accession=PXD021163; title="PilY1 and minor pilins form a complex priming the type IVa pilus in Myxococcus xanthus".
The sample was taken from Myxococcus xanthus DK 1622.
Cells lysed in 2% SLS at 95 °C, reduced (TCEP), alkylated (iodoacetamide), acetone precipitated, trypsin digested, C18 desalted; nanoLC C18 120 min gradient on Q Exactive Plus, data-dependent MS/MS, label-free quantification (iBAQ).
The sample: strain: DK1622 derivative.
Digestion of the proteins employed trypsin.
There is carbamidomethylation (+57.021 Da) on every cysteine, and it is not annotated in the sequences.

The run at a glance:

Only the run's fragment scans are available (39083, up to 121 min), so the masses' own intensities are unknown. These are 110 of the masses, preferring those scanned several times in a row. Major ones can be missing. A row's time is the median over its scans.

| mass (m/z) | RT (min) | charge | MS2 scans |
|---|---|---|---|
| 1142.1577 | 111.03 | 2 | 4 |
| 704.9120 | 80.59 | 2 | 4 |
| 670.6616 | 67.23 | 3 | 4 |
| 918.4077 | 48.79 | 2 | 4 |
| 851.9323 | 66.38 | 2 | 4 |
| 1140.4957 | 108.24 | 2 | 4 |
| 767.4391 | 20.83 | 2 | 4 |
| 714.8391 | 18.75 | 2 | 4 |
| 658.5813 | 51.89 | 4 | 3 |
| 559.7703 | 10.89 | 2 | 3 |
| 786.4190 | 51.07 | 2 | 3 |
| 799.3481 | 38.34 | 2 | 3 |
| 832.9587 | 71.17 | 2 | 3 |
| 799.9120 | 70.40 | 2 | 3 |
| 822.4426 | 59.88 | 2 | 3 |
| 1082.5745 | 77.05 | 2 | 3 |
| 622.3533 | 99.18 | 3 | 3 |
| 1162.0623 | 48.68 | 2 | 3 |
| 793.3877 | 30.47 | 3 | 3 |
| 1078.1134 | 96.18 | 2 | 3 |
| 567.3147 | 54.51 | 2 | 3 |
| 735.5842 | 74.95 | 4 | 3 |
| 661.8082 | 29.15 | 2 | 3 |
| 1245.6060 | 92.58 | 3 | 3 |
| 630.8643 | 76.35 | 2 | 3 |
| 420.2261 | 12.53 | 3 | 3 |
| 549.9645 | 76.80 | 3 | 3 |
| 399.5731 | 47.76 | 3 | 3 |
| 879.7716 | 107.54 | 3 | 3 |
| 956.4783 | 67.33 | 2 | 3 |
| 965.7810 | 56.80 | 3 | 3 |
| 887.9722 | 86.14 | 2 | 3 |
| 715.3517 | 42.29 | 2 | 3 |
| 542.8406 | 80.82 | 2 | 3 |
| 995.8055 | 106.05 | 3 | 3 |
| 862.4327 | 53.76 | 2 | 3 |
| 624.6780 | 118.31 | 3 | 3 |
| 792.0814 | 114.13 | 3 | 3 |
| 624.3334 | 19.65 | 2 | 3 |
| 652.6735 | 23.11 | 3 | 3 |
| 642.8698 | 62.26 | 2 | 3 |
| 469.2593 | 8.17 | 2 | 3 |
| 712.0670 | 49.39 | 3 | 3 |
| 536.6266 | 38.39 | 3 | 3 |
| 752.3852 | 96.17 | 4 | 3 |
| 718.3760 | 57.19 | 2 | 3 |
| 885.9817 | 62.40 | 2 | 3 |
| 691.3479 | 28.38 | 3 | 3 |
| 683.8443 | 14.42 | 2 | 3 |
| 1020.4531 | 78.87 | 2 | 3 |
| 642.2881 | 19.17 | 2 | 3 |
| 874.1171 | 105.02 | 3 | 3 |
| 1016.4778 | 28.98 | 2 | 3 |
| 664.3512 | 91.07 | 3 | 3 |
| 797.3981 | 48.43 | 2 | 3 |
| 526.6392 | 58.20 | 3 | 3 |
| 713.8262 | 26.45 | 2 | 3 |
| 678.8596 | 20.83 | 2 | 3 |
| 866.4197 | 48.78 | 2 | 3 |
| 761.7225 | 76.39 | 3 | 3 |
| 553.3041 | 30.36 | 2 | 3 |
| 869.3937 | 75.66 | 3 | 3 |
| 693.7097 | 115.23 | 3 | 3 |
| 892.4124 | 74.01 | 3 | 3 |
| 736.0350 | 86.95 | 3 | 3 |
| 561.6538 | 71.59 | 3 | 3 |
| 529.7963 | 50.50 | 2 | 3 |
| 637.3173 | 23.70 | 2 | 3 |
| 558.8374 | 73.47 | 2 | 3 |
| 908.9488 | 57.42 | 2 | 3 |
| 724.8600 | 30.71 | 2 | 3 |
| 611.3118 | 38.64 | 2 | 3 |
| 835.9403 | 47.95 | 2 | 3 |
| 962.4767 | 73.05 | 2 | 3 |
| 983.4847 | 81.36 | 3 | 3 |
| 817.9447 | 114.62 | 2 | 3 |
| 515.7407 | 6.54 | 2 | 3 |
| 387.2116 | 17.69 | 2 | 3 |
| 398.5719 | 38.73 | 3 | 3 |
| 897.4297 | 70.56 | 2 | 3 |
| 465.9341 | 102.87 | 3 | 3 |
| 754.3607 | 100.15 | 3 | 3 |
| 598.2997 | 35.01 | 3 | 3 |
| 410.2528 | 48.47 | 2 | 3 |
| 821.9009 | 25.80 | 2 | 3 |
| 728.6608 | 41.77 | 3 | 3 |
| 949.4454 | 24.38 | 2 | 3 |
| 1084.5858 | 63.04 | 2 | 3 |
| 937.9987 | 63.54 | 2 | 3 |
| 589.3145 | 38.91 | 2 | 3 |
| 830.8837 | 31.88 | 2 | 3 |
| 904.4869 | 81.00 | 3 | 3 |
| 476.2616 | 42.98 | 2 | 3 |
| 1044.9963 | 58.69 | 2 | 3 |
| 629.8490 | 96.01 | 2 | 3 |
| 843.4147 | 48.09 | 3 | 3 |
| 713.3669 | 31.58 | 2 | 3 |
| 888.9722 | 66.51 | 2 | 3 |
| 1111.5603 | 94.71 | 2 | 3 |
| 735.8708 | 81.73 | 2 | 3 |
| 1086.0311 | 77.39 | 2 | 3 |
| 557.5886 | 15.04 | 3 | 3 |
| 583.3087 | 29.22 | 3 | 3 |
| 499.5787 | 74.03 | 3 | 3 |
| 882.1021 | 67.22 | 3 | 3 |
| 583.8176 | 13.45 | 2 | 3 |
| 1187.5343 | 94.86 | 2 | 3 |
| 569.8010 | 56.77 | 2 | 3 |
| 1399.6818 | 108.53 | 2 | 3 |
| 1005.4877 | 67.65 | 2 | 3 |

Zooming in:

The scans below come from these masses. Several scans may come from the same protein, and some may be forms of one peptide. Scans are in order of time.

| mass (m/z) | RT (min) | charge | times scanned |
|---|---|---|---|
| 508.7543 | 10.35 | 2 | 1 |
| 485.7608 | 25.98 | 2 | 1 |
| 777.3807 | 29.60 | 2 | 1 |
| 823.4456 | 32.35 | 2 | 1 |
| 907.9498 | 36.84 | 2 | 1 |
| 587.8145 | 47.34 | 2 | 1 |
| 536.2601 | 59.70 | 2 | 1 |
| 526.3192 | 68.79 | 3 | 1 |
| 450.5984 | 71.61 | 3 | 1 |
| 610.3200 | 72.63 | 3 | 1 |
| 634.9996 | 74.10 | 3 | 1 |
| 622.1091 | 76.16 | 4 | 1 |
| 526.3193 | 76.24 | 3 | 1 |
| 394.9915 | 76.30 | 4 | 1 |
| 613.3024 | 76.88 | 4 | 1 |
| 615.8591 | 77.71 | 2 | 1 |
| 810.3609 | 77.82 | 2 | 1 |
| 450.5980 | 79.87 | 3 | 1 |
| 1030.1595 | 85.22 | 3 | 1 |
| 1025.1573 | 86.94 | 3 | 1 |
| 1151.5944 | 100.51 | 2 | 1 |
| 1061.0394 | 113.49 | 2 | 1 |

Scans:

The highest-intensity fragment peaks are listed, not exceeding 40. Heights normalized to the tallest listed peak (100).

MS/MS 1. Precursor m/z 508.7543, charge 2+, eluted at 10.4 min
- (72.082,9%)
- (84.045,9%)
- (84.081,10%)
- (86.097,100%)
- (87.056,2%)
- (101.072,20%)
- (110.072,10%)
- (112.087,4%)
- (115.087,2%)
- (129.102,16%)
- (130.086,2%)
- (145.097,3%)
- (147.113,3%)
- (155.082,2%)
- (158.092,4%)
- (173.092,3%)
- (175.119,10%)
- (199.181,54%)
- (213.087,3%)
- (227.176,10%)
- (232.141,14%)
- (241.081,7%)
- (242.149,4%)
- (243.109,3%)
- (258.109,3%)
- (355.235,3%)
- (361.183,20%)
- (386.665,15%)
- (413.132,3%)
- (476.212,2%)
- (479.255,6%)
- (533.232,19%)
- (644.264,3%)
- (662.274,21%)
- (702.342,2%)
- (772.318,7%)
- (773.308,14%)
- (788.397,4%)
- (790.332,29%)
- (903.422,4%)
Best candidate: IIQEGDEGR
Est. probability: 0.99
Next best: none found
What each peak is:
- (72.082,9%) = ?
- (84.045,9%) = imm E-H2O
- (84.081,10%) = ?
- (86.097,100%) = imm L/I
- (87.056,2%) = ?
- (101.072,20%) = imm Q
- (110.072,10%) = ?
- (112.087,4%) = imm R-NH3
- (115.087,2%) = ?
- (129.102,16%) = ?
- (130.086,2%) = ?
- (145.097,3%) = ?
- (147.113,3%) = ?
- (155.082,2%) = ?
- (158.092,4%) = y1-NH3
- (173.092,3%) = ?
- (175.119,10%) = y1
- (199.181,54%) = a2
- (213.087,3%) = ?
- (227.176,10%) = b2
- (232.141,14%) = y2
- (241.081,7%) = ?
- (242.149,4%) = internal-IQ
- (243.109,3%) = ?
- (258.109,3%) = internal-QE
- (355.235,3%) = b3
- (361.183,20%) = y3
- (386.665,15%) = y7-H2O 2+
- (413.132,3%) = ?
- (476.212,2%) = y4
- (479.255,6%) = ?
- (533.232,19%) = y5
- (644.264,3%) = y6-H2O
- (662.274,21%) = y6
- (702.342,2%) = ?
- (772.318,7%) = y7-H2O
- (773.308,14%) = y7-NH3
- (788.397,4%) = ?
- (790.332,29%) = y7
- (903.422,4%) = y8

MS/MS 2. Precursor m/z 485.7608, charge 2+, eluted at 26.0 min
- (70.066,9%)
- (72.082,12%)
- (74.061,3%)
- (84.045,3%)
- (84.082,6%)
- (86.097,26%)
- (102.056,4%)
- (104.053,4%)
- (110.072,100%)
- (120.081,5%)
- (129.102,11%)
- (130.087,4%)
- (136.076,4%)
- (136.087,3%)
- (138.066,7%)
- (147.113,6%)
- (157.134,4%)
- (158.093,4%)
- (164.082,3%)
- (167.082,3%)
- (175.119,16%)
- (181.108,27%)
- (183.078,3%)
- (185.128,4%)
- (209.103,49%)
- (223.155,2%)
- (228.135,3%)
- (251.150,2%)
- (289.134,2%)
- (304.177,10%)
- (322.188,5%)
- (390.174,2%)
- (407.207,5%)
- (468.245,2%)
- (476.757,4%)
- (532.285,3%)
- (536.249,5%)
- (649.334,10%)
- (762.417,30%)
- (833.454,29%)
Best candidate: HALLETMR
Est. probability: 0.99
Next best: none found
What each peak is:
- (70.066,9%) = ?
- (72.082,12%) = ?
- (74.061,3%) = imm T
- (84.045,3%) = imm E-H2O
- (84.082,6%) = ?
- (86.097,26%) = imm L/I
- (102.056,4%) = imm E
- (104.053,4%) = imm M
- (110.072,100%) = imm H
- (120.081,5%) = ?
- (129.102,11%) = ?
- (130.087,4%) = ?
- (136.076,4%) = ?
- (136.087,3%) = ?
- (138.066,7%) = ?
- (147.113,6%) = ?
- (157.134,4%) = internal-AL-CO
- (158.093,4%) = y1-NH3
- (164.082,3%) = ?
- (167.082,3%) = ?
- (175.119,16%) = y1
- (181.108,27%) = a2
- (183.078,3%) = ?
- (185.128,4%) = internal-AL
- (209.103,49%) = b2
- (223.155,2%) = ?
- (228.135,3%) = ?
- (251.150,2%) = ?
- (289.134,2%) = y2-NH3
- (304.177,10%) = b3-H2O
- (322.188,5%) = b3
- (390.174,2%) = ?
- (407.207,5%) = y3
- (468.245,2%) = ?
- (476.757,4%) = parent-H2O 2+
- (532.285,3%) = ?
- (536.249,5%) = y4
- (649.334,10%) = y5
- (762.417,30%) = y6
- (833.454,29%) = y7

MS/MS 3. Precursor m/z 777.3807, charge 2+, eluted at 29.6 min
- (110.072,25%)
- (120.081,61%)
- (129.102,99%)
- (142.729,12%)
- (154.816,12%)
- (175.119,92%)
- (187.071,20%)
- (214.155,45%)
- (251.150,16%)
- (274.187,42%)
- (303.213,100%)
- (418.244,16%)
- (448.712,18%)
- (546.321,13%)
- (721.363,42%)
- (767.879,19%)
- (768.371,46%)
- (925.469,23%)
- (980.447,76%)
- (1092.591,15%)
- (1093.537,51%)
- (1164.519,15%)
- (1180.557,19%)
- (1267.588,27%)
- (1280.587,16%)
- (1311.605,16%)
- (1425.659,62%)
Best candidate: KSASSLGSDGFNEVR
Est. probability: 0.99
Next best: none found
What each peak is:
- (110.072,25%) = ?
- (120.081,61%) = imm F
- (129.102,99%) = ?
- (142.729,12%) = ?
- (154.816,12%) = ?
- (175.119,92%) = y1
- (187.071,20%) = ?
- (214.155,45%) = ?
- (251.150,16%) = ?
- (274.187,42%) = y2
- (303.213,100%) = ?
- (418.244,16%) = ?
- (448.712,18%) = ?
- (546.321,13%) = ?
- (721.363,42%) = y6
- (767.879,19%) = ?
- (768.371,46%) = parent-H2O 2+
- (925.469,23%) = ?
- (980.447,76%) = y9
- (1092.591,15%) = ?
- (1093.537,51%) = y10
- (1164.519,15%) = ?
- (1180.557,19%) = y11
- (1267.588,27%) = y12
- (1280.587,16%) = b13
- (1311.605,16%) = ?
- (1425.659,62%) = y14

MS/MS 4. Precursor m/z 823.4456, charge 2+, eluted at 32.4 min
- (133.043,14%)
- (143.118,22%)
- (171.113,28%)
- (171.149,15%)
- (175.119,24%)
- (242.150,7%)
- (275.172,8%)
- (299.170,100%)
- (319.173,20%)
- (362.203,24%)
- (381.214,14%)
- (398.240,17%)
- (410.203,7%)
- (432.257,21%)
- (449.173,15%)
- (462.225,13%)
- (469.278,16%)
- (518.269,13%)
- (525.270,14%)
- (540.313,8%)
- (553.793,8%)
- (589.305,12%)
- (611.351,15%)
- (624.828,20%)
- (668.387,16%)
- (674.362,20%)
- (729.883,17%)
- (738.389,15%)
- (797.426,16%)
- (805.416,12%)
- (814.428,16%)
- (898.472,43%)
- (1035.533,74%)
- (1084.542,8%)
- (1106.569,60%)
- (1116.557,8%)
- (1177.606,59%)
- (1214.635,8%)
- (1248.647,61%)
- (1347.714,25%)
Best candidate: GLQVAAAHTEHVLGSR
Est. probability: 0.99
Next best: none found
What each peak is:
- (133.043,14%) = ?
- (143.118,22%) = a2
- (171.113,28%) = b2
- (171.149,15%) = ?
- (175.119,24%) = y1
- (242.150,7%) = internal-LQ
- (275.172,8%) = ?
- (299.170,100%) = b3
- (319.173,20%) = y3
- (362.203,24%) = ?
- (381.214,14%) = b4-NH3
- (398.240,17%) = b4
- (410.203,7%) = ?
- (432.257,21%) = y4
- (449.173,15%) = ?
- (462.225,13%) = ?
- (469.278,16%) = b5
- (518.269,13%) = y9 2+
- (525.270,14%) = ?
- (540.313,8%) = b6
- (553.793,8%) = y10 2+
- (589.305,12%) = y11 2+
- (611.351,15%) = b7
- (624.828,20%) = y12 2+
- (668.387,16%) = y6
- (674.362,20%) = y13 2+
- (729.883,17%) = y14-NH3 2+
- (738.389,15%) = y14 2+
- (797.426,16%) = y7
- (805.416,12%) = ?
- (814.428,16%) = ?
- (898.472,43%) = y8
- (1035.533,74%) = y9
- (1084.542,8%) = ?
- (1106.569,60%) = y10
- (1116.557,8%) = ?
- (1177.606,59%) = y11
- (1214.635,8%) = b12
- (1248.647,61%) = y12
- (1347.714,25%) = y13

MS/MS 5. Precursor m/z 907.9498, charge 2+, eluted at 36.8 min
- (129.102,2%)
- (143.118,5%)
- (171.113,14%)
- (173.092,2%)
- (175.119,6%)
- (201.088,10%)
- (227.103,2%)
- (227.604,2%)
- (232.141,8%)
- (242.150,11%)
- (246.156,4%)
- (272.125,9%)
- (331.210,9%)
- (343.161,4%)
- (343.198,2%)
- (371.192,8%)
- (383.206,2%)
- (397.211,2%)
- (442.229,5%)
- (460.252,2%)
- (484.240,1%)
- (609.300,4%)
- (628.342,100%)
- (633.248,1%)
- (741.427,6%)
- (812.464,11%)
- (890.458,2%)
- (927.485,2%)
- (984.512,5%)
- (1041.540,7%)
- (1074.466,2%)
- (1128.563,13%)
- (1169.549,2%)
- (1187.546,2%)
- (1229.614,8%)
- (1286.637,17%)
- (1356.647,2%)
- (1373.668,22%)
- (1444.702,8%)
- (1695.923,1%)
Best candidate: AVAEASGTSNDAIPAEVGR
Est. probability: 0.99
Next best: none found
What each peak is:
- (129.102,2%) = ?
- (143.118,5%) = a2
- (171.113,14%) = b2
- (173.092,2%) = internal-AE-CO
- (175.119,6%) = y1
- (201.088,10%) = internal-AE
- (227.103,2%) = ?
- (227.604,2%) = ?
- (232.141,8%) = y2
- (242.150,11%) = b3
- (246.156,4%) = ?
- (272.125,9%) = internal-AEA
- (331.210,9%) = y3
- (343.161,4%) = ?
- (343.198,2%) = a4
- (371.192,8%) = b4
- (383.206,2%) = ?
- (397.211,2%) = internal-DAIP
- (442.229,5%) = b5
- (460.252,2%) = y4
- (484.240,1%) = ?
- (609.300,4%) = ?
- (628.342,100%) = y6
- (633.248,1%) = ?
- (741.427,6%) = y7
- (812.464,11%) = y8
- (890.458,2%) = ?
- (927.485,2%) = y9
- (984.512,5%) = ?
- (1041.540,7%) = y10
- (1074.466,2%) = b12
- (1128.563,13%) = y11
- (1169.549,2%) = b13-H2O
- (1187.546,2%) = b13
- (1229.614,8%) = y12
- (1286.637,17%) = y13
- (1356.647,2%) = y14-NH3
- (1373.668,22%) = y14
- (1444.702,8%) = y15
- (1695.923,1%) = ?

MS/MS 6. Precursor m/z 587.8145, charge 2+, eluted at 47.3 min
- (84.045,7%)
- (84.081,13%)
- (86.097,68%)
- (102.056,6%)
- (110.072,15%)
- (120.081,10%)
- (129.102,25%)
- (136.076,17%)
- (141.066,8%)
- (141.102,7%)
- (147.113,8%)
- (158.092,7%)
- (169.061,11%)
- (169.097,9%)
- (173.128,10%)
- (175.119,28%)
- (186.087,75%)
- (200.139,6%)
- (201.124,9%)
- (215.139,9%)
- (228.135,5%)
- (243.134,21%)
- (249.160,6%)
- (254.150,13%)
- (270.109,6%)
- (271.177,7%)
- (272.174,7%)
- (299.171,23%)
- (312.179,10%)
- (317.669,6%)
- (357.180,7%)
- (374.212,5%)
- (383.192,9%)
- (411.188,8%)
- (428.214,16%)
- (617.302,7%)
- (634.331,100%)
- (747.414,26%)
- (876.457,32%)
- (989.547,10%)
Best candidate: ANIEIPYAQR
Est. probability: 0.99
Next best: none found
What each peak is:
- (84.045,7%) = imm E-H2O
- (84.081,13%) = ?
- (86.097,68%) = imm L/I
- (102.056,6%) = imm E
- (110.072,15%) = ?
- (120.081,10%) = ?
- (129.102,25%) = ?
- (136.076,17%) = imm Y
- (141.066,8%) = ?
- (141.102,7%) = ?
- (147.113,8%) = ?
- (158.092,7%) = a2
- (169.061,11%) = b2-NH3
- (169.097,9%) = ?
- (173.128,10%) = ?
- (175.119,28%) = y1
- (186.087,75%) = b2
- (200.139,6%) = internal-NI-CO
- (201.124,9%) = ?
- (215.139,9%) = internal-IE-CO
- (228.135,5%) = internal-NI
- (243.134,21%) = internal-IE
- (249.160,6%) = ?
- (254.150,13%) = ?
- (270.109,6%) = ?
- (271.177,7%) = a3
- (272.174,7%) = ?
- (299.171,23%) = b3
- (312.179,10%) = ?
- (317.669,6%) = y5 2+
- (357.180,7%) = ?
- (374.212,5%) = y3
- (383.192,9%) = ?
- (411.188,8%) = b4-NH3
- (428.214,16%) = b4
- (617.302,7%) = y5-NH3
- (634.331,100%) = y5
- (747.414,26%) = y6
- (876.457,32%) = y7
- (989.547,10%) = y8

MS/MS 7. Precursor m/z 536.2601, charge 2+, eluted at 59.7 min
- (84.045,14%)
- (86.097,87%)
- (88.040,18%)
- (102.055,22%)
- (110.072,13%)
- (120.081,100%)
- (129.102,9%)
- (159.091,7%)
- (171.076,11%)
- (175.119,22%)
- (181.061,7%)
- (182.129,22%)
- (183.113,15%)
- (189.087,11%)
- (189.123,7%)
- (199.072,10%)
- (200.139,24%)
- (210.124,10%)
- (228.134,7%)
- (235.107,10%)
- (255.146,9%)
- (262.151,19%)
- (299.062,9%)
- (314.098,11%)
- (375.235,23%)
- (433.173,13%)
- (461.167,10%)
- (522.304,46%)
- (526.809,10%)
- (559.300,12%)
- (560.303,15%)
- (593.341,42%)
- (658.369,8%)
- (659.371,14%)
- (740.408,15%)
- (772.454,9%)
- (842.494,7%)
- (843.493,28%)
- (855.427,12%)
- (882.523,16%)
Best candidate: ESDFAFLSR
Est. probability: 0.99
Next best: none found
What each peak is:
- (84.045,14%) = imm E-H2O
- (86.097,87%) = imm L/I
- (88.040,18%) = imm D
- (102.055,22%) = a1
- (110.072,13%) = ?
- (120.081,100%) = imm F
- (129.102,9%) = ?
- (159.091,7%) = ?
- (171.076,11%) = ?
- (175.119,22%) = y1
- (181.061,7%) = ?
- (182.129,22%) = ?
- (183.113,15%) = ?
- (189.087,11%) = a2
- (189.123,7%) = ?
- (199.072,10%) = b2-H2O
- (200.139,24%) = ?
- (210.124,10%) = ?
- (228.134,7%) = ?
- (235.107,10%) = ?
- (255.146,9%) = ?
- (262.151,19%) = y2
- (299.062,9%) = ?
- (314.098,11%) = b3-H2O
- (375.235,23%) = y3
- (433.173,13%) = ?
- (461.167,10%) = b4-H2O
- (522.304,46%) = y4
- (526.809,10%) = ?
- (559.300,12%) = ?
- (560.303,15%) = ?
- (593.341,42%) = y5
- (658.369,8%) = ?
- (659.371,14%) = ?
- (740.408,15%) = y6
- (772.454,9%) = ?
- (842.494,7%) = ?
- (843.493,28%) = ?
- (855.427,12%) = ?
- (882.523,16%) = ?

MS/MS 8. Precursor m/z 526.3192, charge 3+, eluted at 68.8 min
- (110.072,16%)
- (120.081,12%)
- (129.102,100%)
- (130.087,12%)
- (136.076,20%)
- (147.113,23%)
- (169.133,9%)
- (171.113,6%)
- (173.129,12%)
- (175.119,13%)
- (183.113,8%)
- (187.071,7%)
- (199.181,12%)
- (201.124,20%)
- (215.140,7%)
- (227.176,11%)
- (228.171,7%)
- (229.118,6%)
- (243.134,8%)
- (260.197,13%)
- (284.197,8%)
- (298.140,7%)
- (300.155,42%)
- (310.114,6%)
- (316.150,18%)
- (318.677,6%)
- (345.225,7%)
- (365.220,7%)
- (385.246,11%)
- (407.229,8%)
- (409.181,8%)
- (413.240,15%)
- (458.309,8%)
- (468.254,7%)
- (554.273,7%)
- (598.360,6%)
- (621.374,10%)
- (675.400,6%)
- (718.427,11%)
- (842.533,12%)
Best candidate: VKVN[Deamidated]GHVAEVLAVLK
Est. probability: 0.85
Next best: none of these (0.15)
What each peak is:
- (110.072,16%) = imm H
- (120.081,12%) = ?
- (129.102,100%) = y1-H2O
- (130.087,12%) = y1-NH3
- (136.076,20%) = ?
- (147.113,23%) = y1
- (169.133,9%) = ?
- (171.113,6%) = ?
- (173.129,12%) = ?
- (175.119,13%) = ?
- (183.113,8%) = ?
- (187.071,7%) = ?
- (199.181,12%) = ?
- (201.124,20%) = ?
- (215.140,7%) = ?
- (227.176,11%) = ?
- (228.171,7%) = b2
- (229.118,6%) = ?
- (243.134,8%) = ?
- (260.197,13%) = y2
- (284.197,8%) = ?
- (298.140,7%) = ?
- (300.155,42%) = ?
- (310.114,6%) = ?
- (316.150,18%) = ?
- (318.677,6%) = b6 2+
- (345.225,7%) = ?
- (365.220,7%) = ?
- (385.246,11%) = ?
- (407.229,8%) = ?
- (409.181,8%) = ?
- (413.240,15%) = ?
- (458.309,8%) = ?
- (468.254,7%) = b9 2+
- (554.273,7%) = ?
- (598.360,6%) = ?
- (621.374,10%) = ?
- (675.400,6%) = y13 2+
- (718.427,11%) = ?
- (842.533,12%) = y8

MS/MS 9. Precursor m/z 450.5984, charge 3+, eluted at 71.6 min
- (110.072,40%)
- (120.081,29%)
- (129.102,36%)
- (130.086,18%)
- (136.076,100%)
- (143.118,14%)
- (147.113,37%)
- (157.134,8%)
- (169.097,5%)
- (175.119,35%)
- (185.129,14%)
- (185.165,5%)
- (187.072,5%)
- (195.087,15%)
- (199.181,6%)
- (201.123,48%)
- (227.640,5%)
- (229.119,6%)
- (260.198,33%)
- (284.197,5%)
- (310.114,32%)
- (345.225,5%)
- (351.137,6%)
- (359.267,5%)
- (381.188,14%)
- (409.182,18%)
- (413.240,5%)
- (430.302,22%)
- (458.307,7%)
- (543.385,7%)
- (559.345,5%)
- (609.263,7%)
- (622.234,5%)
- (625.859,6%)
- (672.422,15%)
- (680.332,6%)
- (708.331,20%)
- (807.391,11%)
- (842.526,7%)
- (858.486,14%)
Relative to scan 8, this peptide measures about 227.16 Da lighter. Recurring here: that scan's y1, y2 and y8.
Best candidate: VN[Deamidated]GHVAEVLAVLK
Est. probability: 0.95
Next best: none found
What each peak is:
- (110.072,40%) = imm H
- (120.081,29%) = ?
- (129.102,36%) = y1-H2O
- (130.086,18%) = y1-NH3
- (136.076,100%) = ?
- (143.118,14%) = ?
- (147.113,37%) = y1
- (157.134,8%) = ?
- (169.097,5%) = ?
- (175.119,35%) = ?
- (185.129,14%) = ?
- (185.165,5%) = ?
- (187.072,5%) = ?
- (195.087,15%) = ?
- (199.181,6%) = ?
- (201.123,48%) = ?
- (227.640,5%) = ?
- (229.119,6%) = ?
- (260.198,33%) = y2
- (284.197,5%) = internal-VLA
- (310.114,32%) = internal-N[Deamidated]GH
- (345.225,5%) = ?
- (351.137,6%) = ?
- (359.267,5%) = y3
- (381.188,14%) = a4
- (409.182,18%) = b4
- (413.240,5%) = internal-AEVL
- (430.302,22%) = y4
- (458.307,7%) = ?
- (543.385,7%) = y5
- (559.345,5%) = y11-H2O 2+
- (609.263,7%) = ?
- (622.234,5%) = ?
- (625.859,6%) = y12 2+
- (672.422,15%) = ?
- (680.332,6%) = a7
- (708.331,20%) = b7
- (807.391,11%) = b8
- (842.526,7%) = y8
- (858.486,14%) = ?

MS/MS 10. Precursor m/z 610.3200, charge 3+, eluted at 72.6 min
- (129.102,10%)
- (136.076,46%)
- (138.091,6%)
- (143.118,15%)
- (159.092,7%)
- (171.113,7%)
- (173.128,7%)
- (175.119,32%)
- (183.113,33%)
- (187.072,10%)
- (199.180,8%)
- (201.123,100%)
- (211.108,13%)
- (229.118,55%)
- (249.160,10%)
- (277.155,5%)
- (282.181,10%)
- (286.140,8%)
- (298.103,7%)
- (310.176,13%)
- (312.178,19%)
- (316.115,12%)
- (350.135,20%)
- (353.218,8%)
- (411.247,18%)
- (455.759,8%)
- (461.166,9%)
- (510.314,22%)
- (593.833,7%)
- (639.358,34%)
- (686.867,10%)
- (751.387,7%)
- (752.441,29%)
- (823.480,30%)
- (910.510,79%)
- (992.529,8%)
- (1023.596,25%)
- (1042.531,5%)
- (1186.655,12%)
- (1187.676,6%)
Best candidate: EVVEGEYLSALEVVHR
Est. probability: 0.99
Next best: none found
What each peak is:
- (129.102,10%) = ?
- (136.076,46%) = imm Y
- (138.091,6%) = ?
- (143.118,15%) = ?
- (159.092,7%) = ?
- (171.113,7%) = ?
- (173.128,7%) = ?
- (175.119,32%) = y1
- (183.113,33%) = ?
- (187.072,10%) = internal-EG
- (199.180,8%) = ?
- (201.123,100%) = a2
- (211.108,13%) = b2-H2O
- (229.118,55%) = b2
- (249.160,10%) = internal-YL-CO
- (277.155,5%) = internal-YL
- (282.181,10%) = ?
- (286.140,8%) = internal-VEG
- (298.103,7%) = internal-EGE-H2O
- (310.176,13%) = b3-H2O
- (312.178,19%) = y2
- (316.115,12%) = internal-EGE
- (350.135,20%) = internal-GEY
- (353.218,8%) = ?
- (411.247,18%) = y3
- (455.759,8%) = y8 2+
- (461.166,9%) = ?
- (510.314,22%) = y4
- (593.833,7%) = y10 2+
- (639.358,34%) = y5
- (686.867,10%) = y12 2+
- (751.387,7%) = y13 2+
- (752.441,29%) = y6
- (823.480,30%) = y7
- (910.510,79%) = y8
- (992.529,8%) = ?
- (1023.596,25%) = y9
- (1042.531,5%) = ?
- (1186.655,12%) = y10
- (1187.676,6%) = ?

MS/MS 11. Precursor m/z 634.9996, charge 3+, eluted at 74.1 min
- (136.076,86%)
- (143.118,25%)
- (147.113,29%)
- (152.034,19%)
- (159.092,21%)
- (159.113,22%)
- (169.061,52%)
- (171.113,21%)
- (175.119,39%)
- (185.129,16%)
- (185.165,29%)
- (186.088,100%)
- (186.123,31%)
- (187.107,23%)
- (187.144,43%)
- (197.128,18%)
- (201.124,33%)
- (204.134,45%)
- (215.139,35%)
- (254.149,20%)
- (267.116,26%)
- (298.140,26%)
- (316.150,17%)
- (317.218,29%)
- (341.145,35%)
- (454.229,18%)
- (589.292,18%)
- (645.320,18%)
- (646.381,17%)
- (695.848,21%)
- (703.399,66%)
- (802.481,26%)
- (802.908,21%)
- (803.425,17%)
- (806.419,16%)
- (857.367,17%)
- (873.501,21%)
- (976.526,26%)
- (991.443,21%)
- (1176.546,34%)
Best candidate: GQLTLTIGKDWEEDIGK
Est. probability: 0.99
Next best: none found
What each peak is:
- (136.076,86%) = ?
- (143.118,25%) = ?
- (147.113,29%) = y1
- (152.034,19%) = ?
- (159.092,21%) = imm W
- (159.113,22%) = y3 2+
- (169.061,52%) = b2-NH3
- (171.113,21%) = ?
- (175.119,39%) = ?
- (185.129,16%) = ?
- (185.165,29%) = ?
- (186.088,100%) = b2
- (186.123,31%) = y2-H2O
- (187.107,23%) = y2-NH3
- (187.144,43%) = ?
- (197.128,18%) = ?
- (201.124,33%) = ?
- (204.134,45%) = y2
- (215.139,35%) = ?
- (254.149,20%) = ?
- (267.116,26%) = ?
- (298.140,26%) = ?
- (316.150,17%) = ?
- (317.218,29%) = y3
- (341.145,35%) = ?
- (454.229,18%) = ?
- (589.292,18%) = ?
- (645.320,18%) = y11 2+
- (646.381,17%) = ?
- (695.848,21%) = y12 2+
- (703.399,66%) = ?
- (802.481,26%) = ?
- (802.908,21%) = y14 2+
- (803.425,17%) = ?
- (806.419,16%) = ?
- (857.367,17%) = ?
- (873.501,21%) = ?
- (976.526,26%) = ?
- (991.443,21%) = y8
- (1176.546,34%) = y10

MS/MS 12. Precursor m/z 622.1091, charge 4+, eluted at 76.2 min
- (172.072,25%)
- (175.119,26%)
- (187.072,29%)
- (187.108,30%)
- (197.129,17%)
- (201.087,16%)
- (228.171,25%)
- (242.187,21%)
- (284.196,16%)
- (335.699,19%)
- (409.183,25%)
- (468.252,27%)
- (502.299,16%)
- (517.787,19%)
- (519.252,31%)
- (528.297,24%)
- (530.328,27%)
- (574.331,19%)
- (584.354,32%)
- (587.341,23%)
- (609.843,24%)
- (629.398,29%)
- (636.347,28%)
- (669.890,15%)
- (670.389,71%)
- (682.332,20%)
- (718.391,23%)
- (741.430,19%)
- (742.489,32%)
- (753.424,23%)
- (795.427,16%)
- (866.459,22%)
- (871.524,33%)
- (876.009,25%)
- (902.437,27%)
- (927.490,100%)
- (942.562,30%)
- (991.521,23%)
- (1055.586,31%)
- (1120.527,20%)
Compared with scan 8, this peptide measures about 908.47 Da heavier. The peaks in common include that scan's b2 and b9 2+. Moved by the same mass: scan 8's y1 to 1055.586 (y12 here).
Best candidate: VKVN[Deamidated]GHVAEVLAVLKGEAPAAGGAVK
Est. probability: 0.85
Next best: none of these (0.15)
What each peak is:
- (172.072,25%) = ?
- (175.119,26%) = ?
- (187.072,29%) = internal-GE
- (187.108,30%) = ?
- (197.129,17%) = ?
- (201.087,16%) = internal-AE
- (228.171,25%) = b2
- (242.187,21%) = internal-LK
- (284.196,16%) = internal-VLA
- (335.699,19%) = y8 2+
- (409.183,25%) = internal-VN[Deamidated]GH
- (468.252,27%) = b9 2+
- (502.299,16%) = y6
- (517.787,19%) = b10 2+
- (519.252,31%) = ?
- (528.297,24%) = y12 2+
- (530.328,27%) = ?
- (574.331,19%) = b11 2+
- (584.354,32%) = ?
- (587.341,23%) = ?
- (609.843,24%) = b12 2+
- (629.398,29%) = ?
- (636.347,28%) = b6
- (669.890,15%) = y15 2+
- (670.389,71%) = y8
- (682.332,20%) = ?
- (718.391,23%) = b7-NH3
- (741.430,19%) = y9
- (742.489,32%) = ?
- (753.424,23%) = y24 3+
- (795.427,16%) = ?
- (866.459,22%) = ?
- (871.524,33%) = ?
- (876.009,25%) = y19 2+
- (902.437,27%) = ?
- (927.490,100%) = y11
- (942.562,30%) = ?
- (991.521,23%) = ?
- (1055.586,31%) = y12
- (1120.527,20%) = ?

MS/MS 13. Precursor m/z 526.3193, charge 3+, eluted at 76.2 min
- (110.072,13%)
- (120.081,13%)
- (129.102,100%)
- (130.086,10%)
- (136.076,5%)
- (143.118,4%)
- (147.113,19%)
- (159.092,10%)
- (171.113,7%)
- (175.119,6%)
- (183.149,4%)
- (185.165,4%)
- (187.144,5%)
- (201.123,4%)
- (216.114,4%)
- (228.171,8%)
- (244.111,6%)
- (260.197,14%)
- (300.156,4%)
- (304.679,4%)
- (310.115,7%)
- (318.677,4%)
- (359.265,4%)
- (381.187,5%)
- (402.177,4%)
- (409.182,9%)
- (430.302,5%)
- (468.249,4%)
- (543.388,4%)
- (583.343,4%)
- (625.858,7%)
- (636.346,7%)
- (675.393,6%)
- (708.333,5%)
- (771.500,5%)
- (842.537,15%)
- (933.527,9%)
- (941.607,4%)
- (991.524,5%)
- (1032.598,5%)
The same precursor as scan 8, but 7 min later. Recurring here: that scan's b2, b6 2+, b9 2+, y1, y2, y8 and y13 2+.
Best candidate: VKVN[Deamidated]GHVAEVLAVLK
Est. probability: 0.95
Next best: none found
What each peak is:
- (110.072,13%) = imm H
- (120.081,13%) = ?
- (129.102,100%) = y1-H2O
- (130.086,10%) = y1-NH3
- (136.076,5%) = ?
- (143.118,4%) = ?
- (147.113,19%) = y1
- (159.092,10%) = ?
- (171.113,7%) = ?
- (175.119,6%) = ?
- (183.149,4%) = ?
- (185.165,4%) = ?
- (187.144,5%) = ?
- (201.123,4%) = ?
- (216.114,4%) = ?
- (228.171,8%) = b2
- (244.111,6%) = ?
- (260.197,14%) = y2
- (300.156,4%) = internal-VAE
- (304.679,4%) = ?
- (310.115,7%) = internal-N[Deamidated]GH
- (318.677,4%) = b6 2+
- (359.265,4%) = y3
- (381.187,5%) = ?
- (402.177,4%) = ?
- (409.182,9%) = internal-VN[Deamidated]GH
- (430.302,5%) = y4
- (468.249,4%) = b9 2+
- (543.388,4%) = y5
- (583.343,4%) = ?
- (625.858,7%) = y12 2+
- (636.346,7%) = b6
- (675.393,6%) = y13 2+
- (708.333,5%) = ?
- (771.500,5%) = y7
- (842.537,15%) = y8
- (933.527,9%) = ?
- (941.607,4%) = y9
- (991.524,5%) = ?
- (1032.598,5%) = ?

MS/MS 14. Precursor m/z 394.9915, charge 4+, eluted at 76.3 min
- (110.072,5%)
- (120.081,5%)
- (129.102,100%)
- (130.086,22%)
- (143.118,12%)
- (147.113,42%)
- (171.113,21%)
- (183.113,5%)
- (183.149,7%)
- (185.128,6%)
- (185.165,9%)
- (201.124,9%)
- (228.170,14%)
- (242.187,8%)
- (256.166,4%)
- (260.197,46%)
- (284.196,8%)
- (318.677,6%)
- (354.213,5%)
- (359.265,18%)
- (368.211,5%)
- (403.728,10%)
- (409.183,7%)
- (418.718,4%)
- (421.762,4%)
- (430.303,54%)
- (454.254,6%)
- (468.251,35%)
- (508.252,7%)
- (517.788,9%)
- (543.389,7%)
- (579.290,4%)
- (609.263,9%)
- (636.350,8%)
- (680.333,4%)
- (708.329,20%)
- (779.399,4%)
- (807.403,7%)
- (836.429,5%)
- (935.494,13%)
Same neutral mass as scan 13, at another charge and at about the same time. Shared peaks include that scan's b6, b6 2+, b9 2+, y1, y2, y3, y4 and y5.
Best candidate: VKVN[Deamidated]GHVAEVLAVLK
Est. probability: 0.95
Next best: none found
What each peak is:
- (110.072,5%) = imm H
- (120.081,5%) = ?
- (129.102,100%) = y1-H2O
- (130.086,22%) = y1-NH3
- (143.118,12%) = internal-VA-CO
- (147.113,42%) = y1
- (171.113,21%) = internal-VA
- (183.113,5%) = ?
- (183.149,7%) = ?
- (185.128,6%) = internal-LA
- (185.165,9%) = ?
- (201.124,9%) = ?
- (228.170,14%) = b2
- (242.187,8%) = y2-H2O
- (256.166,4%) = ?
- (260.197,46%) = y2
- (284.196,8%) = internal-VLA
- (318.677,6%) = b6 2+
- (354.213,5%) = ?
- (359.265,18%) = y3
- (368.211,5%) = b7 2+
- (403.728,10%) = b8 2+
- (409.183,7%) = internal-VN[Deamidated]GH
- (418.718,4%) = ?
- (421.762,4%) = ?
- (430.303,54%) = y4
- (454.254,6%) = ?
- (468.251,35%) = b9 2+
- (508.252,7%) = ?
- (517.788,9%) = b10 2+
- (543.389,7%) = y5
- (579.290,4%) = ?
- (609.263,9%) = ?
- (636.350,8%) = b6
- (680.333,4%) = ?
- (708.329,20%) = ?
- (779.399,4%) = ?
- (807.403,7%) = ?
- (836.429,5%) = ?
- (935.494,13%) = b9

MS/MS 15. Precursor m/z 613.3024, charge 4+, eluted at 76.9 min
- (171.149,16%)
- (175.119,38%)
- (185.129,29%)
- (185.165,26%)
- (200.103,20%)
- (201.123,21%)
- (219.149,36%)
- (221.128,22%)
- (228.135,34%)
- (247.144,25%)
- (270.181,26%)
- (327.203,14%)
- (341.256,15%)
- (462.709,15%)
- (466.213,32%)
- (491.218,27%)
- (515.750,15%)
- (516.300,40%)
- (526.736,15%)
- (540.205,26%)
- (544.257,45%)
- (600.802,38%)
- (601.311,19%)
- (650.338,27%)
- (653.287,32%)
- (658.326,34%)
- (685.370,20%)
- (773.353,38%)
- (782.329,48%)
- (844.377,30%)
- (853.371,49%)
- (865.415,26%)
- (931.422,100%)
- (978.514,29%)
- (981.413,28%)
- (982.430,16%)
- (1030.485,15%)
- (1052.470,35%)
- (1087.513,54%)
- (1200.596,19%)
Best candidate: DEHSALEAAGAVVLGVSADSTASHR
Est. probability: 0.99
Next best: none found
What each peak is:
- (171.149,16%) = ?
- (175.119,38%) = y1
- (185.129,29%) = internal-AL
- (185.165,26%) = ?
- (200.103,20%) = internal-AAG
- (201.123,21%) = ?
- (219.149,36%) = ?
- (221.128,22%) = ?
- (228.135,34%) = internal-GAV
- (247.144,25%) = ?
- (270.181,26%) = internal-AVV
- (327.203,14%) = internal-GAVV
- (341.256,15%) = ?
- (462.709,15%) = b9 2+
- (466.213,32%) = y9 2+
- (491.218,27%) = b10 2+
- (515.750,15%) = y10 2+
- (516.300,40%) = ?
- (526.736,15%) = b11 2+
- (540.205,26%) = b5
- (544.257,45%) = y11 2+
- (600.802,38%) = y12 2+
- (601.311,19%) = ?
- (650.338,27%) = y13 2+
- (653.287,32%) = b6
- (658.326,34%) = y6
- (685.370,20%) = ?
- (773.353,38%) = y7
- (782.329,48%) = b7
- (844.377,30%) = ?
- (853.371,49%) = b8
- (865.415,26%) = ?
- (931.422,100%) = y9
- (978.514,29%) = ?
- (981.413,28%) = ?
- (982.430,16%) = ?
- (1030.485,15%) = y10
- (1052.470,35%) = b11
- (1087.513,54%) = y11
- (1200.596,19%) = y12

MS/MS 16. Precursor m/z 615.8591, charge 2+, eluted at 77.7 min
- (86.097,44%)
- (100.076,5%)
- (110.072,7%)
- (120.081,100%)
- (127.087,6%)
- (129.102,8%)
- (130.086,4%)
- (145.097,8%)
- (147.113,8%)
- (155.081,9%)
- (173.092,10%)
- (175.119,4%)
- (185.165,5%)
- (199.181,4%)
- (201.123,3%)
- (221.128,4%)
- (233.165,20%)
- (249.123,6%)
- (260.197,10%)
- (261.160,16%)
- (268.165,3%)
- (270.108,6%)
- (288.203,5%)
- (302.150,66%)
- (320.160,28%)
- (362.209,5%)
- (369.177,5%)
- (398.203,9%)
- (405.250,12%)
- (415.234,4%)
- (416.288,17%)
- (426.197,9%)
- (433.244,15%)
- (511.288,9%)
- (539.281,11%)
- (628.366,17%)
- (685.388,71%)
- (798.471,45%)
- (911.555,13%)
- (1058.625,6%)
Best candidate: ATFLIGPDGVLK
Est. probability: 0.99
Next best: none found
What each peak is:
- (86.097,44%) = imm L/I
- (100.076,5%) = ?
- (110.072,7%) = ?
- (120.081,100%) = imm F
- (127.087,6%) = ?
- (129.102,8%) = y1-H2O
- (130.086,4%) = y1-NH3
- (145.097,8%) = a2
- (147.113,8%) = y1
- (155.081,9%) = b2-H2O
- (173.092,10%) = b2
- (175.119,4%) = ?
- (185.165,5%) = ?
- (199.181,4%) = ?
- (201.123,3%) = ?
- (221.128,4%) = internal-TF-CO
- (233.165,20%) = internal-FL-CO
- (249.123,6%) = internal-TF
- (260.197,10%) = y2
- (261.160,16%) = internal-FL
- (268.165,3%) = internal-IGP
- (270.108,6%) = internal-GPD
- (288.203,5%) = ?
- (302.150,66%) = b3-H2O
- (320.160,28%) = b3
- (362.209,5%) = internal-TFL
- (369.177,5%) = internal-PDGV
- (398.203,9%) = ?
- (405.250,12%) = a4
- (415.234,4%) = b4-H2O
- (416.288,17%) = y4
- (426.197,9%) = ?
- (433.244,15%) = b4
- (511.288,9%) = ?
- (539.281,11%) = ?
- (628.366,17%) = y6
- (685.388,71%) = y7
- (798.471,45%) = y8
- (911.555,13%) = y9
- (1058.625,6%) = y10

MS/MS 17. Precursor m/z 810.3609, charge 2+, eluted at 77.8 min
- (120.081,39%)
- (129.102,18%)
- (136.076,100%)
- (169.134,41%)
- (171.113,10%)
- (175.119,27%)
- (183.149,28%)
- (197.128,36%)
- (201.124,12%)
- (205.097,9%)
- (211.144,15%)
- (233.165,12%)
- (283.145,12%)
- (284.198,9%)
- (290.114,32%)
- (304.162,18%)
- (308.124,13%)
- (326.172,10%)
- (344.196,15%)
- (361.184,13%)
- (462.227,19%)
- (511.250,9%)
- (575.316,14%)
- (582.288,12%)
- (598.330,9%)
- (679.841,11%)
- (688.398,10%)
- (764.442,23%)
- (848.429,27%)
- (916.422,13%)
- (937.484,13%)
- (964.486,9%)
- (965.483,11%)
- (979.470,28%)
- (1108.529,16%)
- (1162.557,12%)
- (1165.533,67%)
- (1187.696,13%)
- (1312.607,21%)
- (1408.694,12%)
Best candidate: GSYFGEMCLLTGER
Est. probability: 0.99
Next best: none found
What each peak is:
- (120.081,39%) = imm F
- (129.102,18%) = ?
- (136.076,100%) = imm Y
- (169.134,41%) = ?
- (171.113,10%) = ?
- (175.119,27%) = y1
- (183.149,28%) = ?
- (197.128,36%) = ?
- (201.124,12%) = ?
- (205.097,9%) = internal-FG
- (211.144,15%) = ?
- (233.165,12%) = ?
- (283.145,12%) = ?
- (284.198,9%) = ?
- (290.114,32%) = b3-H2O
- (304.162,18%) = y2
- (308.124,13%) = b3
- (326.172,10%) = ?
- (344.196,15%) = ?
- (361.184,13%) = y3
- (462.227,19%) = y4
- (511.250,9%) = ?
- (575.316,14%) = y5
- (582.288,12%) = ?
- (598.330,9%) = ?
- (679.841,11%) = ?
- (688.398,10%) = y6
- (764.442,23%) = ?
- (848.429,27%) = y7
- (916.422,13%) = ?
- (937.484,13%) = ?
- (964.486,9%) = ?
- (965.483,11%) = ?
- (979.470,28%) = y8
- (1108.529,16%) = ?
- (1162.557,12%) = ?
- (1165.533,67%) = y10
- (1187.696,13%) = ?
- (1312.607,21%) = y11
- (1408.694,12%) = ?

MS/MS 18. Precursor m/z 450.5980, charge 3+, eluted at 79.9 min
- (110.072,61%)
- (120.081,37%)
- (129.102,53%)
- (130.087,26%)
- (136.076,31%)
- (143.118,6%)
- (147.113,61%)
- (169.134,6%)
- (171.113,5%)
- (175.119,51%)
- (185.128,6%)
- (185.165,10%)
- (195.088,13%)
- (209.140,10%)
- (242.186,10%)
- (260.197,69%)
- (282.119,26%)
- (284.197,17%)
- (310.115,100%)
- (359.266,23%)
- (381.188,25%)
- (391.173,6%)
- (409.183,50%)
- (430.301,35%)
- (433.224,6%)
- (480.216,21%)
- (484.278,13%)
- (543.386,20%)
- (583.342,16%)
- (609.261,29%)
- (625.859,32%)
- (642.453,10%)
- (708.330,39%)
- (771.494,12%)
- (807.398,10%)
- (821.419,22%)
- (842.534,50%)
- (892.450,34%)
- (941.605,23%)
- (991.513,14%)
Same precursor as scan 9, but 8 min later. Recurring here: scan 9's b8, y1, y2, y3, y4, y5, y8 and y12 2+.
Best candidate: VN[Deamidated]GHVAEVLAVLK
Est. probability: 0.95
Next best: none found
What each peak is:
- (110.072,61%) = imm H
- (120.081,37%) = ?
- (129.102,53%) = y1-H2O
- (130.087,26%) = y1-NH3
- (136.076,31%) = ?
- (143.118,6%) = internal-VA-CO
- (147.113,61%) = y1
- (169.134,6%) = ?
- (171.113,5%) = internal-VA
- (175.119,51%) = ?
- (185.128,6%) = internal-LA
- (185.165,10%) = ?
- (195.088,13%) = internal-GH
- (209.140,10%) = ?
- (242.186,10%) = y2-H2O
- (260.197,69%) = y2
- (282.119,26%) = ?
- (284.197,17%) = internal-VLA
- (310.115,100%) = internal-N[Deamidated]GH
- (359.266,23%) = y3
- (381.188,25%) = a4
- (391.173,6%) = b4-H2O
- (409.183,50%) = b4
- (430.301,35%) = y4
- (433.224,6%) = ?
- (480.216,21%) = ?
- (484.278,13%) = ?
- (543.386,20%) = y5
- (583.342,16%) = ?
- (609.261,29%) = ?
- (625.859,32%) = y12 2+
- (642.453,10%) = y6
- (708.330,39%) = b7
- (771.494,12%) = y7
- (807.398,10%) = b8
- (821.419,22%) = ?
- (842.534,50%) = y8
- (892.450,34%) = ?
- (941.605,23%) = y9
- (991.513,14%) = b10

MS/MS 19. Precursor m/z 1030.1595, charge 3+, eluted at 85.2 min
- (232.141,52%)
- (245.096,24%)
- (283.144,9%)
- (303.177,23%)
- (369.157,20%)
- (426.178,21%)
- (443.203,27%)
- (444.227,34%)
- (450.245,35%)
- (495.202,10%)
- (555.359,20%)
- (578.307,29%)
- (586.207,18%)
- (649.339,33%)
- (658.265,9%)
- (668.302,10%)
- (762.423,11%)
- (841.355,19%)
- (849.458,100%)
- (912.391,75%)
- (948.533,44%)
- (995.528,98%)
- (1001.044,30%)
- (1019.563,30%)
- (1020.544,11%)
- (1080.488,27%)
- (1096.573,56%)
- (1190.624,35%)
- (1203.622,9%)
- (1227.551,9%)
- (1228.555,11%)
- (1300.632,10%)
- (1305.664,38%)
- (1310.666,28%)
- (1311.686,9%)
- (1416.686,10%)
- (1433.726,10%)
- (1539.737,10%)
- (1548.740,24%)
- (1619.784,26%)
Best candidate: PM[Oxidation]PQAGDQAPAFQLADQDGNAVSLAQFAGR via the M+1 peak
Est. probability: 0.98
Next best: none found
What each peak is:
- (232.141,52%) = y2
- (245.096,24%) = b2
- (283.144,9%) = ?
- (303.177,23%) = y3
- (369.157,20%) = ?
- (426.178,21%) = ?
- (443.203,27%) = ?
- (444.227,34%) = internal-PAFQ
- (450.245,35%) = y4
- (495.202,10%) = ?
- (555.359,20%) = ?
- (578.307,29%) = y5
- (586.207,18%) = ?
- (649.339,33%) = y6
- (658.265,9%) = ?
- (668.302,10%) = ?
- (762.423,11%) = y7
- (841.355,19%) = b8
- (849.458,100%) = y8
- (912.391,75%) = b9
- (948.533,44%) = y9
- (995.528,98%) = ?
- (1001.044,30%) = ?
- (1019.563,30%) = y10
- (1020.544,11%) = ?
- (1080.488,27%) = b11
- (1096.573,56%) = ?
- (1190.624,35%) = y12
- (1203.622,9%) = ?
- (1227.551,9%) = b12
- (1228.555,11%) = b12 isotope
- (1300.632,10%) = y26-H2O 2+
- (1305.664,38%) = y13
- (1310.666,28%) = ?
- (1311.686,9%) = ?
- (1416.686,10%) = y14-NH3
- (1433.726,10%) = y14
- (1539.737,10%) = b15
- (1548.740,24%) = y15
- (1619.784,26%) = y16

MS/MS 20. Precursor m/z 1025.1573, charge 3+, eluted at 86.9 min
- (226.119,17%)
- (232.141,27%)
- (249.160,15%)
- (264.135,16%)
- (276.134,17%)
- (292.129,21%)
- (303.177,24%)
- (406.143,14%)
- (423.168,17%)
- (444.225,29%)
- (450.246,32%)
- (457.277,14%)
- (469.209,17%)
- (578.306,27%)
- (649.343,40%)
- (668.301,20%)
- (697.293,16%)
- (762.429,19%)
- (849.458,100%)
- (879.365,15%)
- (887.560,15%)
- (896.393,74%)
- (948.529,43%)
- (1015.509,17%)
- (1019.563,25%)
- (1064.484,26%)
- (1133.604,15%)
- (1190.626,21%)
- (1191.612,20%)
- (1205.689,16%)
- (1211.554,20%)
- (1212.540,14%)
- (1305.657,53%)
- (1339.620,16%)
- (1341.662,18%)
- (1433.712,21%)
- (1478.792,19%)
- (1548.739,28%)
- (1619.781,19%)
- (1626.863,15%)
Best candidate: PMPQAGDQAPAFQLADQDGNAVSLAQFAGR via the M+2 peak
Est. probability: 0.95
Next best: none found
What each peak is:
- (226.119,17%) = internal-PQ
- (232.141,27%) = y2
- (249.160,15%) = ?
- (264.135,16%) = ?
- (276.134,17%) = internal-FQ
- (292.129,21%) = ?
- (303.177,24%) = y3
- (406.143,14%) = ?
- (423.168,17%) = ?
- (444.225,29%) = internal-PAFQ
- (450.246,32%) = y4
- (457.277,14%) = ?
- (469.209,17%) = ?
- (578.306,27%) = y5
- (649.343,40%) = y6
- (668.301,20%) = ?
- (697.293,16%) = b7
- (762.429,19%) = y7
- (849.458,100%) = y8
- (879.365,15%) = b9-NH3
- (887.560,15%) = ?
- (896.393,74%) = b9
- (948.529,43%) = y9
- (1015.509,17%) = ?
- (1019.563,25%) = y10
- (1064.484,26%) = b11
- (1133.604,15%) = y11
- (1190.626,21%) = y12
- (1191.612,20%) = ?
- (1205.689,16%) = ?
- (1211.554,20%) = b12
- (1212.540,14%) = ?
- (1305.657,53%) = y13
- (1339.620,16%) = b13
- (1341.662,18%) = ?
- (1433.712,21%) = y14
- (1478.792,19%) = ?
- (1548.739,28%) = y15
- (1619.781,19%) = y16
- (1626.863,15%) = ?

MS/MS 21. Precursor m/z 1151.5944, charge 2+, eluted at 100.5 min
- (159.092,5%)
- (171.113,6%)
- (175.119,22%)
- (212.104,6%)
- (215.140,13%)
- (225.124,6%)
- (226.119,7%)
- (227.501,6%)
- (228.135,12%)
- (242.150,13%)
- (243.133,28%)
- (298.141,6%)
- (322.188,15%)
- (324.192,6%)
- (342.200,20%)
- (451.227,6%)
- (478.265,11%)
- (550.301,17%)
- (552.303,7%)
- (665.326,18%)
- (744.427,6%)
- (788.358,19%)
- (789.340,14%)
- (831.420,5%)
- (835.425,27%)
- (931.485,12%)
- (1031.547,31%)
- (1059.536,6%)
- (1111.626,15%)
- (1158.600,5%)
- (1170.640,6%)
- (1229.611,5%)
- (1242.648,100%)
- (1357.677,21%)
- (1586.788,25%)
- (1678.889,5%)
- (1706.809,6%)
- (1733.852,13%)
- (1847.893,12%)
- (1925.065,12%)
Best candidate: ELVLNFTQDPNPVGIDVEFR
Est. probability: 0.99
Next best: none found
What each peak is:
- (159.092,5%) = ?
- (171.113,6%) = internal-GI
- (175.119,22%) = y1
- (212.104,6%) = internal-PN
- (215.140,13%) = a2
- (225.124,6%) = b2-H2O
- (226.119,7%) = ?
- (227.501,6%) = ?
- (228.135,12%) = internal-LN
- (242.150,13%) = ?
- (243.133,28%) = b2
- (298.141,6%) = ?
- (322.188,15%) = y2
- (324.192,6%) = b3-H2O
- (342.200,20%) = b3
- (451.227,6%) = y3
- (478.265,11%) = ?
- (550.301,17%) = y4
- (552.303,7%) = b5-NH3
- (665.326,18%) = y5
- (744.427,6%) = ?
- (788.358,19%) = ?
- (789.340,14%) = ?
- (831.420,5%) = ?
- (835.425,27%) = y7
- (931.485,12%) = ?
- (1031.547,31%) = y9
- (1059.536,6%) = ?
- (1111.626,15%) = ?
- (1158.600,5%) = ?
- (1170.640,6%) = ?
- (1229.611,5%) = ?
- (1242.648,100%) = y11
- (1357.677,21%) = y12
- (1586.788,25%) = y14
- (1678.889,5%) = ?
- (1706.809,6%) = ?
- (1733.852,13%) = y15
- (1847.893,12%) = y16
- (1925.065,12%) = ?

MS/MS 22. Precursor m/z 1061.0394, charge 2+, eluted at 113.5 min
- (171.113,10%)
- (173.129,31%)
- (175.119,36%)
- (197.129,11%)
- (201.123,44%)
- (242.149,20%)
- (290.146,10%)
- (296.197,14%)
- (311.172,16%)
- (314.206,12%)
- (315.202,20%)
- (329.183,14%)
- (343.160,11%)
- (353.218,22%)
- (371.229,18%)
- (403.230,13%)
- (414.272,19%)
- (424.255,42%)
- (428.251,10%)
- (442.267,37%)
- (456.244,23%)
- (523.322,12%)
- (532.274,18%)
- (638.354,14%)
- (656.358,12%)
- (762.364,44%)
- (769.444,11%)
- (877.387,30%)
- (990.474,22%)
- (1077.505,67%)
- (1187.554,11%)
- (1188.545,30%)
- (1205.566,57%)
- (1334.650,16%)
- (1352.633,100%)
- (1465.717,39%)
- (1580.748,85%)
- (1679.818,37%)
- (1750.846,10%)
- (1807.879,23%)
Best candidate: SLLGAVDLFQSLDTEELDR
Est. probability: 0.99
Next best: none found
What each peak is:
- (171.113,10%) = internal-LG
- (173.129,31%) = a2
- (175.119,36%) = y1
- (197.129,11%) = ?
- (201.123,44%) = b2
- (242.149,20%) = internal-LGA
- (290.146,10%) = y2
- (296.197,14%) = b3-H2O
- (311.172,16%) = internal-QSL-H2O
- (314.206,12%) = b3
- (315.202,20%) = ?
- (329.183,14%) = internal-QSL
- (343.160,11%) = internal-GAVD
- (353.218,22%) = b4-H2O
- (371.229,18%) = b4
- (403.230,13%) = y3
- (414.272,19%) = a5
- (424.255,42%) = b5-H2O
- (428.251,10%) = ?
- (442.267,37%) = b5
- (456.244,23%) = ?
- (523.322,12%) = b6-H2O
- (532.274,18%) = y4
- (638.354,14%) = b7-H2O
- (656.358,12%) = b7
- (762.364,44%) = y6
- (769.444,11%) = b8
- (877.387,30%) = y7
- (990.474,22%) = y8
- (1077.505,67%) = y9
- (1187.554,11%) = y10-H2O
- (1188.545,30%) = y10-NH3
- (1205.566,57%) = y10
- (1334.650,16%) = ?
- (1352.633,100%) = y11
- (1465.717,39%) = y12
- (1580.748,85%) = y13
- (1679.818,37%) = y14
- (1750.846,10%) = y15
- (1807.879,23%) = y16

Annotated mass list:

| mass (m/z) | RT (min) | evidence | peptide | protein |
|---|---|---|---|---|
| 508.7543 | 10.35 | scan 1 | IIQEGDEGR | Mechanosensitive ion channel/cyclic nucleotide-binding domain protein (Q1D8K7) |
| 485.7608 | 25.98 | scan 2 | HALLETMR | Mechanosensitive ion channel/cyclic nucleotide-binding domain protein (Q1D8K7) |
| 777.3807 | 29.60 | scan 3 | KSASSLGSDGFNEVR | Rhs element Vgr family protein (Q1D0W1) |
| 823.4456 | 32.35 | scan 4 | GLQVAAAHTEHVLGSR | Rhs element Vgr family protein (Q1D0W1) |
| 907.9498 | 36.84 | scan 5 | AVAEASGTSNDAIPAEVGR | Mechanosensitive ion channel/cyclic nucleotide-binding domain protein (Q1D8K7) |
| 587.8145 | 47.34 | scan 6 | ANIEIPYAQR | Mechanosensitive ion channel/cyclic nucleotide-binding domain protein (Q1D8K7) |
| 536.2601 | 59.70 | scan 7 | ESDFAFLSR | Rhs element Vgr family protein (Q1D0W1) |
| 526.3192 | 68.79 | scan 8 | VKVN[Deamidated]GHVAEVLAVLK | thioredoxin-dependent peroxiredoxin (Q1CXY1) |
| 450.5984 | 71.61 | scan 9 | VN[Deamidated]GHVAEVLAVLK | thioredoxin-dependent peroxiredoxin (Q1CXY1) |
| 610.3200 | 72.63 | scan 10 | EVVEGEYLSALEVVHR | Rhs element Vgr family protein (Q1D0W1) |
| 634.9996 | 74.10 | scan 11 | GQLTLTIGKDWEEDIGK | Rhs element Vgr family protein (Q1D0W1) |
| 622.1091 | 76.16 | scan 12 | VKVN[Deamidated]GHVAEVLAVLKGEAPAAGGAVK | thioredoxin-dependent peroxiredoxin (Q1CXY1) |
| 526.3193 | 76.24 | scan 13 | VKVN[Deamidated]GHVAEVLAVLK | thioredoxin-dependent peroxiredoxin (Q1CXY1) |
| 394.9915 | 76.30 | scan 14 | VKVN[Deamidated]GHVAEVLAVLK | thioredoxin-dependent peroxiredoxin (Q1CXY1) |
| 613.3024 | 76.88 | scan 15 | DEHSALEAAGAVVLGVSADSTASHR | thioredoxin-dependent peroxiredoxin (Q1CXY1) |
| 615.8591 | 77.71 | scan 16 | ATFLIGPDGVLK | thioredoxin-dependent peroxiredoxin (Q1CXY1) |
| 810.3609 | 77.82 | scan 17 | GSYFGEMCLLTGER | Mechanosensitive ion channel/cyclic nucleotide-binding domain protein (Q1D8K7) |
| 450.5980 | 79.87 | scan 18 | VN[Deamidated]GHVAEVLAVLK | thioredoxin-dependent peroxiredoxin (Q1CXY1) |
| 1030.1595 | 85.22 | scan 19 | PM[Oxidation]PQAGDQAPAFQLADQDGNAVSLAQFAGR via the M+1 peak | thioredoxin-dependent peroxiredoxin (Q1CXY1) |
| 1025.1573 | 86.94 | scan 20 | PMPQAGDQAPAFQLADQDGNAVSLAQFAGR via the M+2 peak | thioredoxin-dependent peroxiredoxin (Q1CXY1) |
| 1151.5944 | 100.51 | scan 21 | ELVLNFTQDPNPVGIDVEFR | Mechanosensitive ion channel/cyclic nucleotide-binding domain protein (Q1D8K7) |
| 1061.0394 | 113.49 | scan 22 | SLLGAVDLFQSLDTEELDR | Mechanosensitive ion channel/cyclic nucleotide-binding domain protein (Q1D8K7) |

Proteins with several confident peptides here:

- Scans 1, 2, 5, 6, 17, 21 and 22: 7 peptides of Mechanosensitive ion channel/cyclic nucleotide-binding domain protein (MXAN_2799, Q1D8K7). These scans cover residues 239-258, 270-277, 332-341, 361-379, 395-403, 430-443 and 491-509 of its 525 residues.
- Scans 3, 4, 7, 10 and 11: 5 peptides of Rhs element Vgr family protein (MXAN_5573, Q1D0W1). These scans cover residues 153-161, 208-223, 473-487, 626-641 and 663-679 of its 833 residues.
- Scans 8, 9, 12, 13, 14, 15, 16, 18, 19 and 20: 6 peptides of thioredoxin-dependent peroxiredoxin (MXAN_6624, Q1CXY1). These scans cover residues 2-31, 55-79, 122-133 and 139-164 of its 274 residues.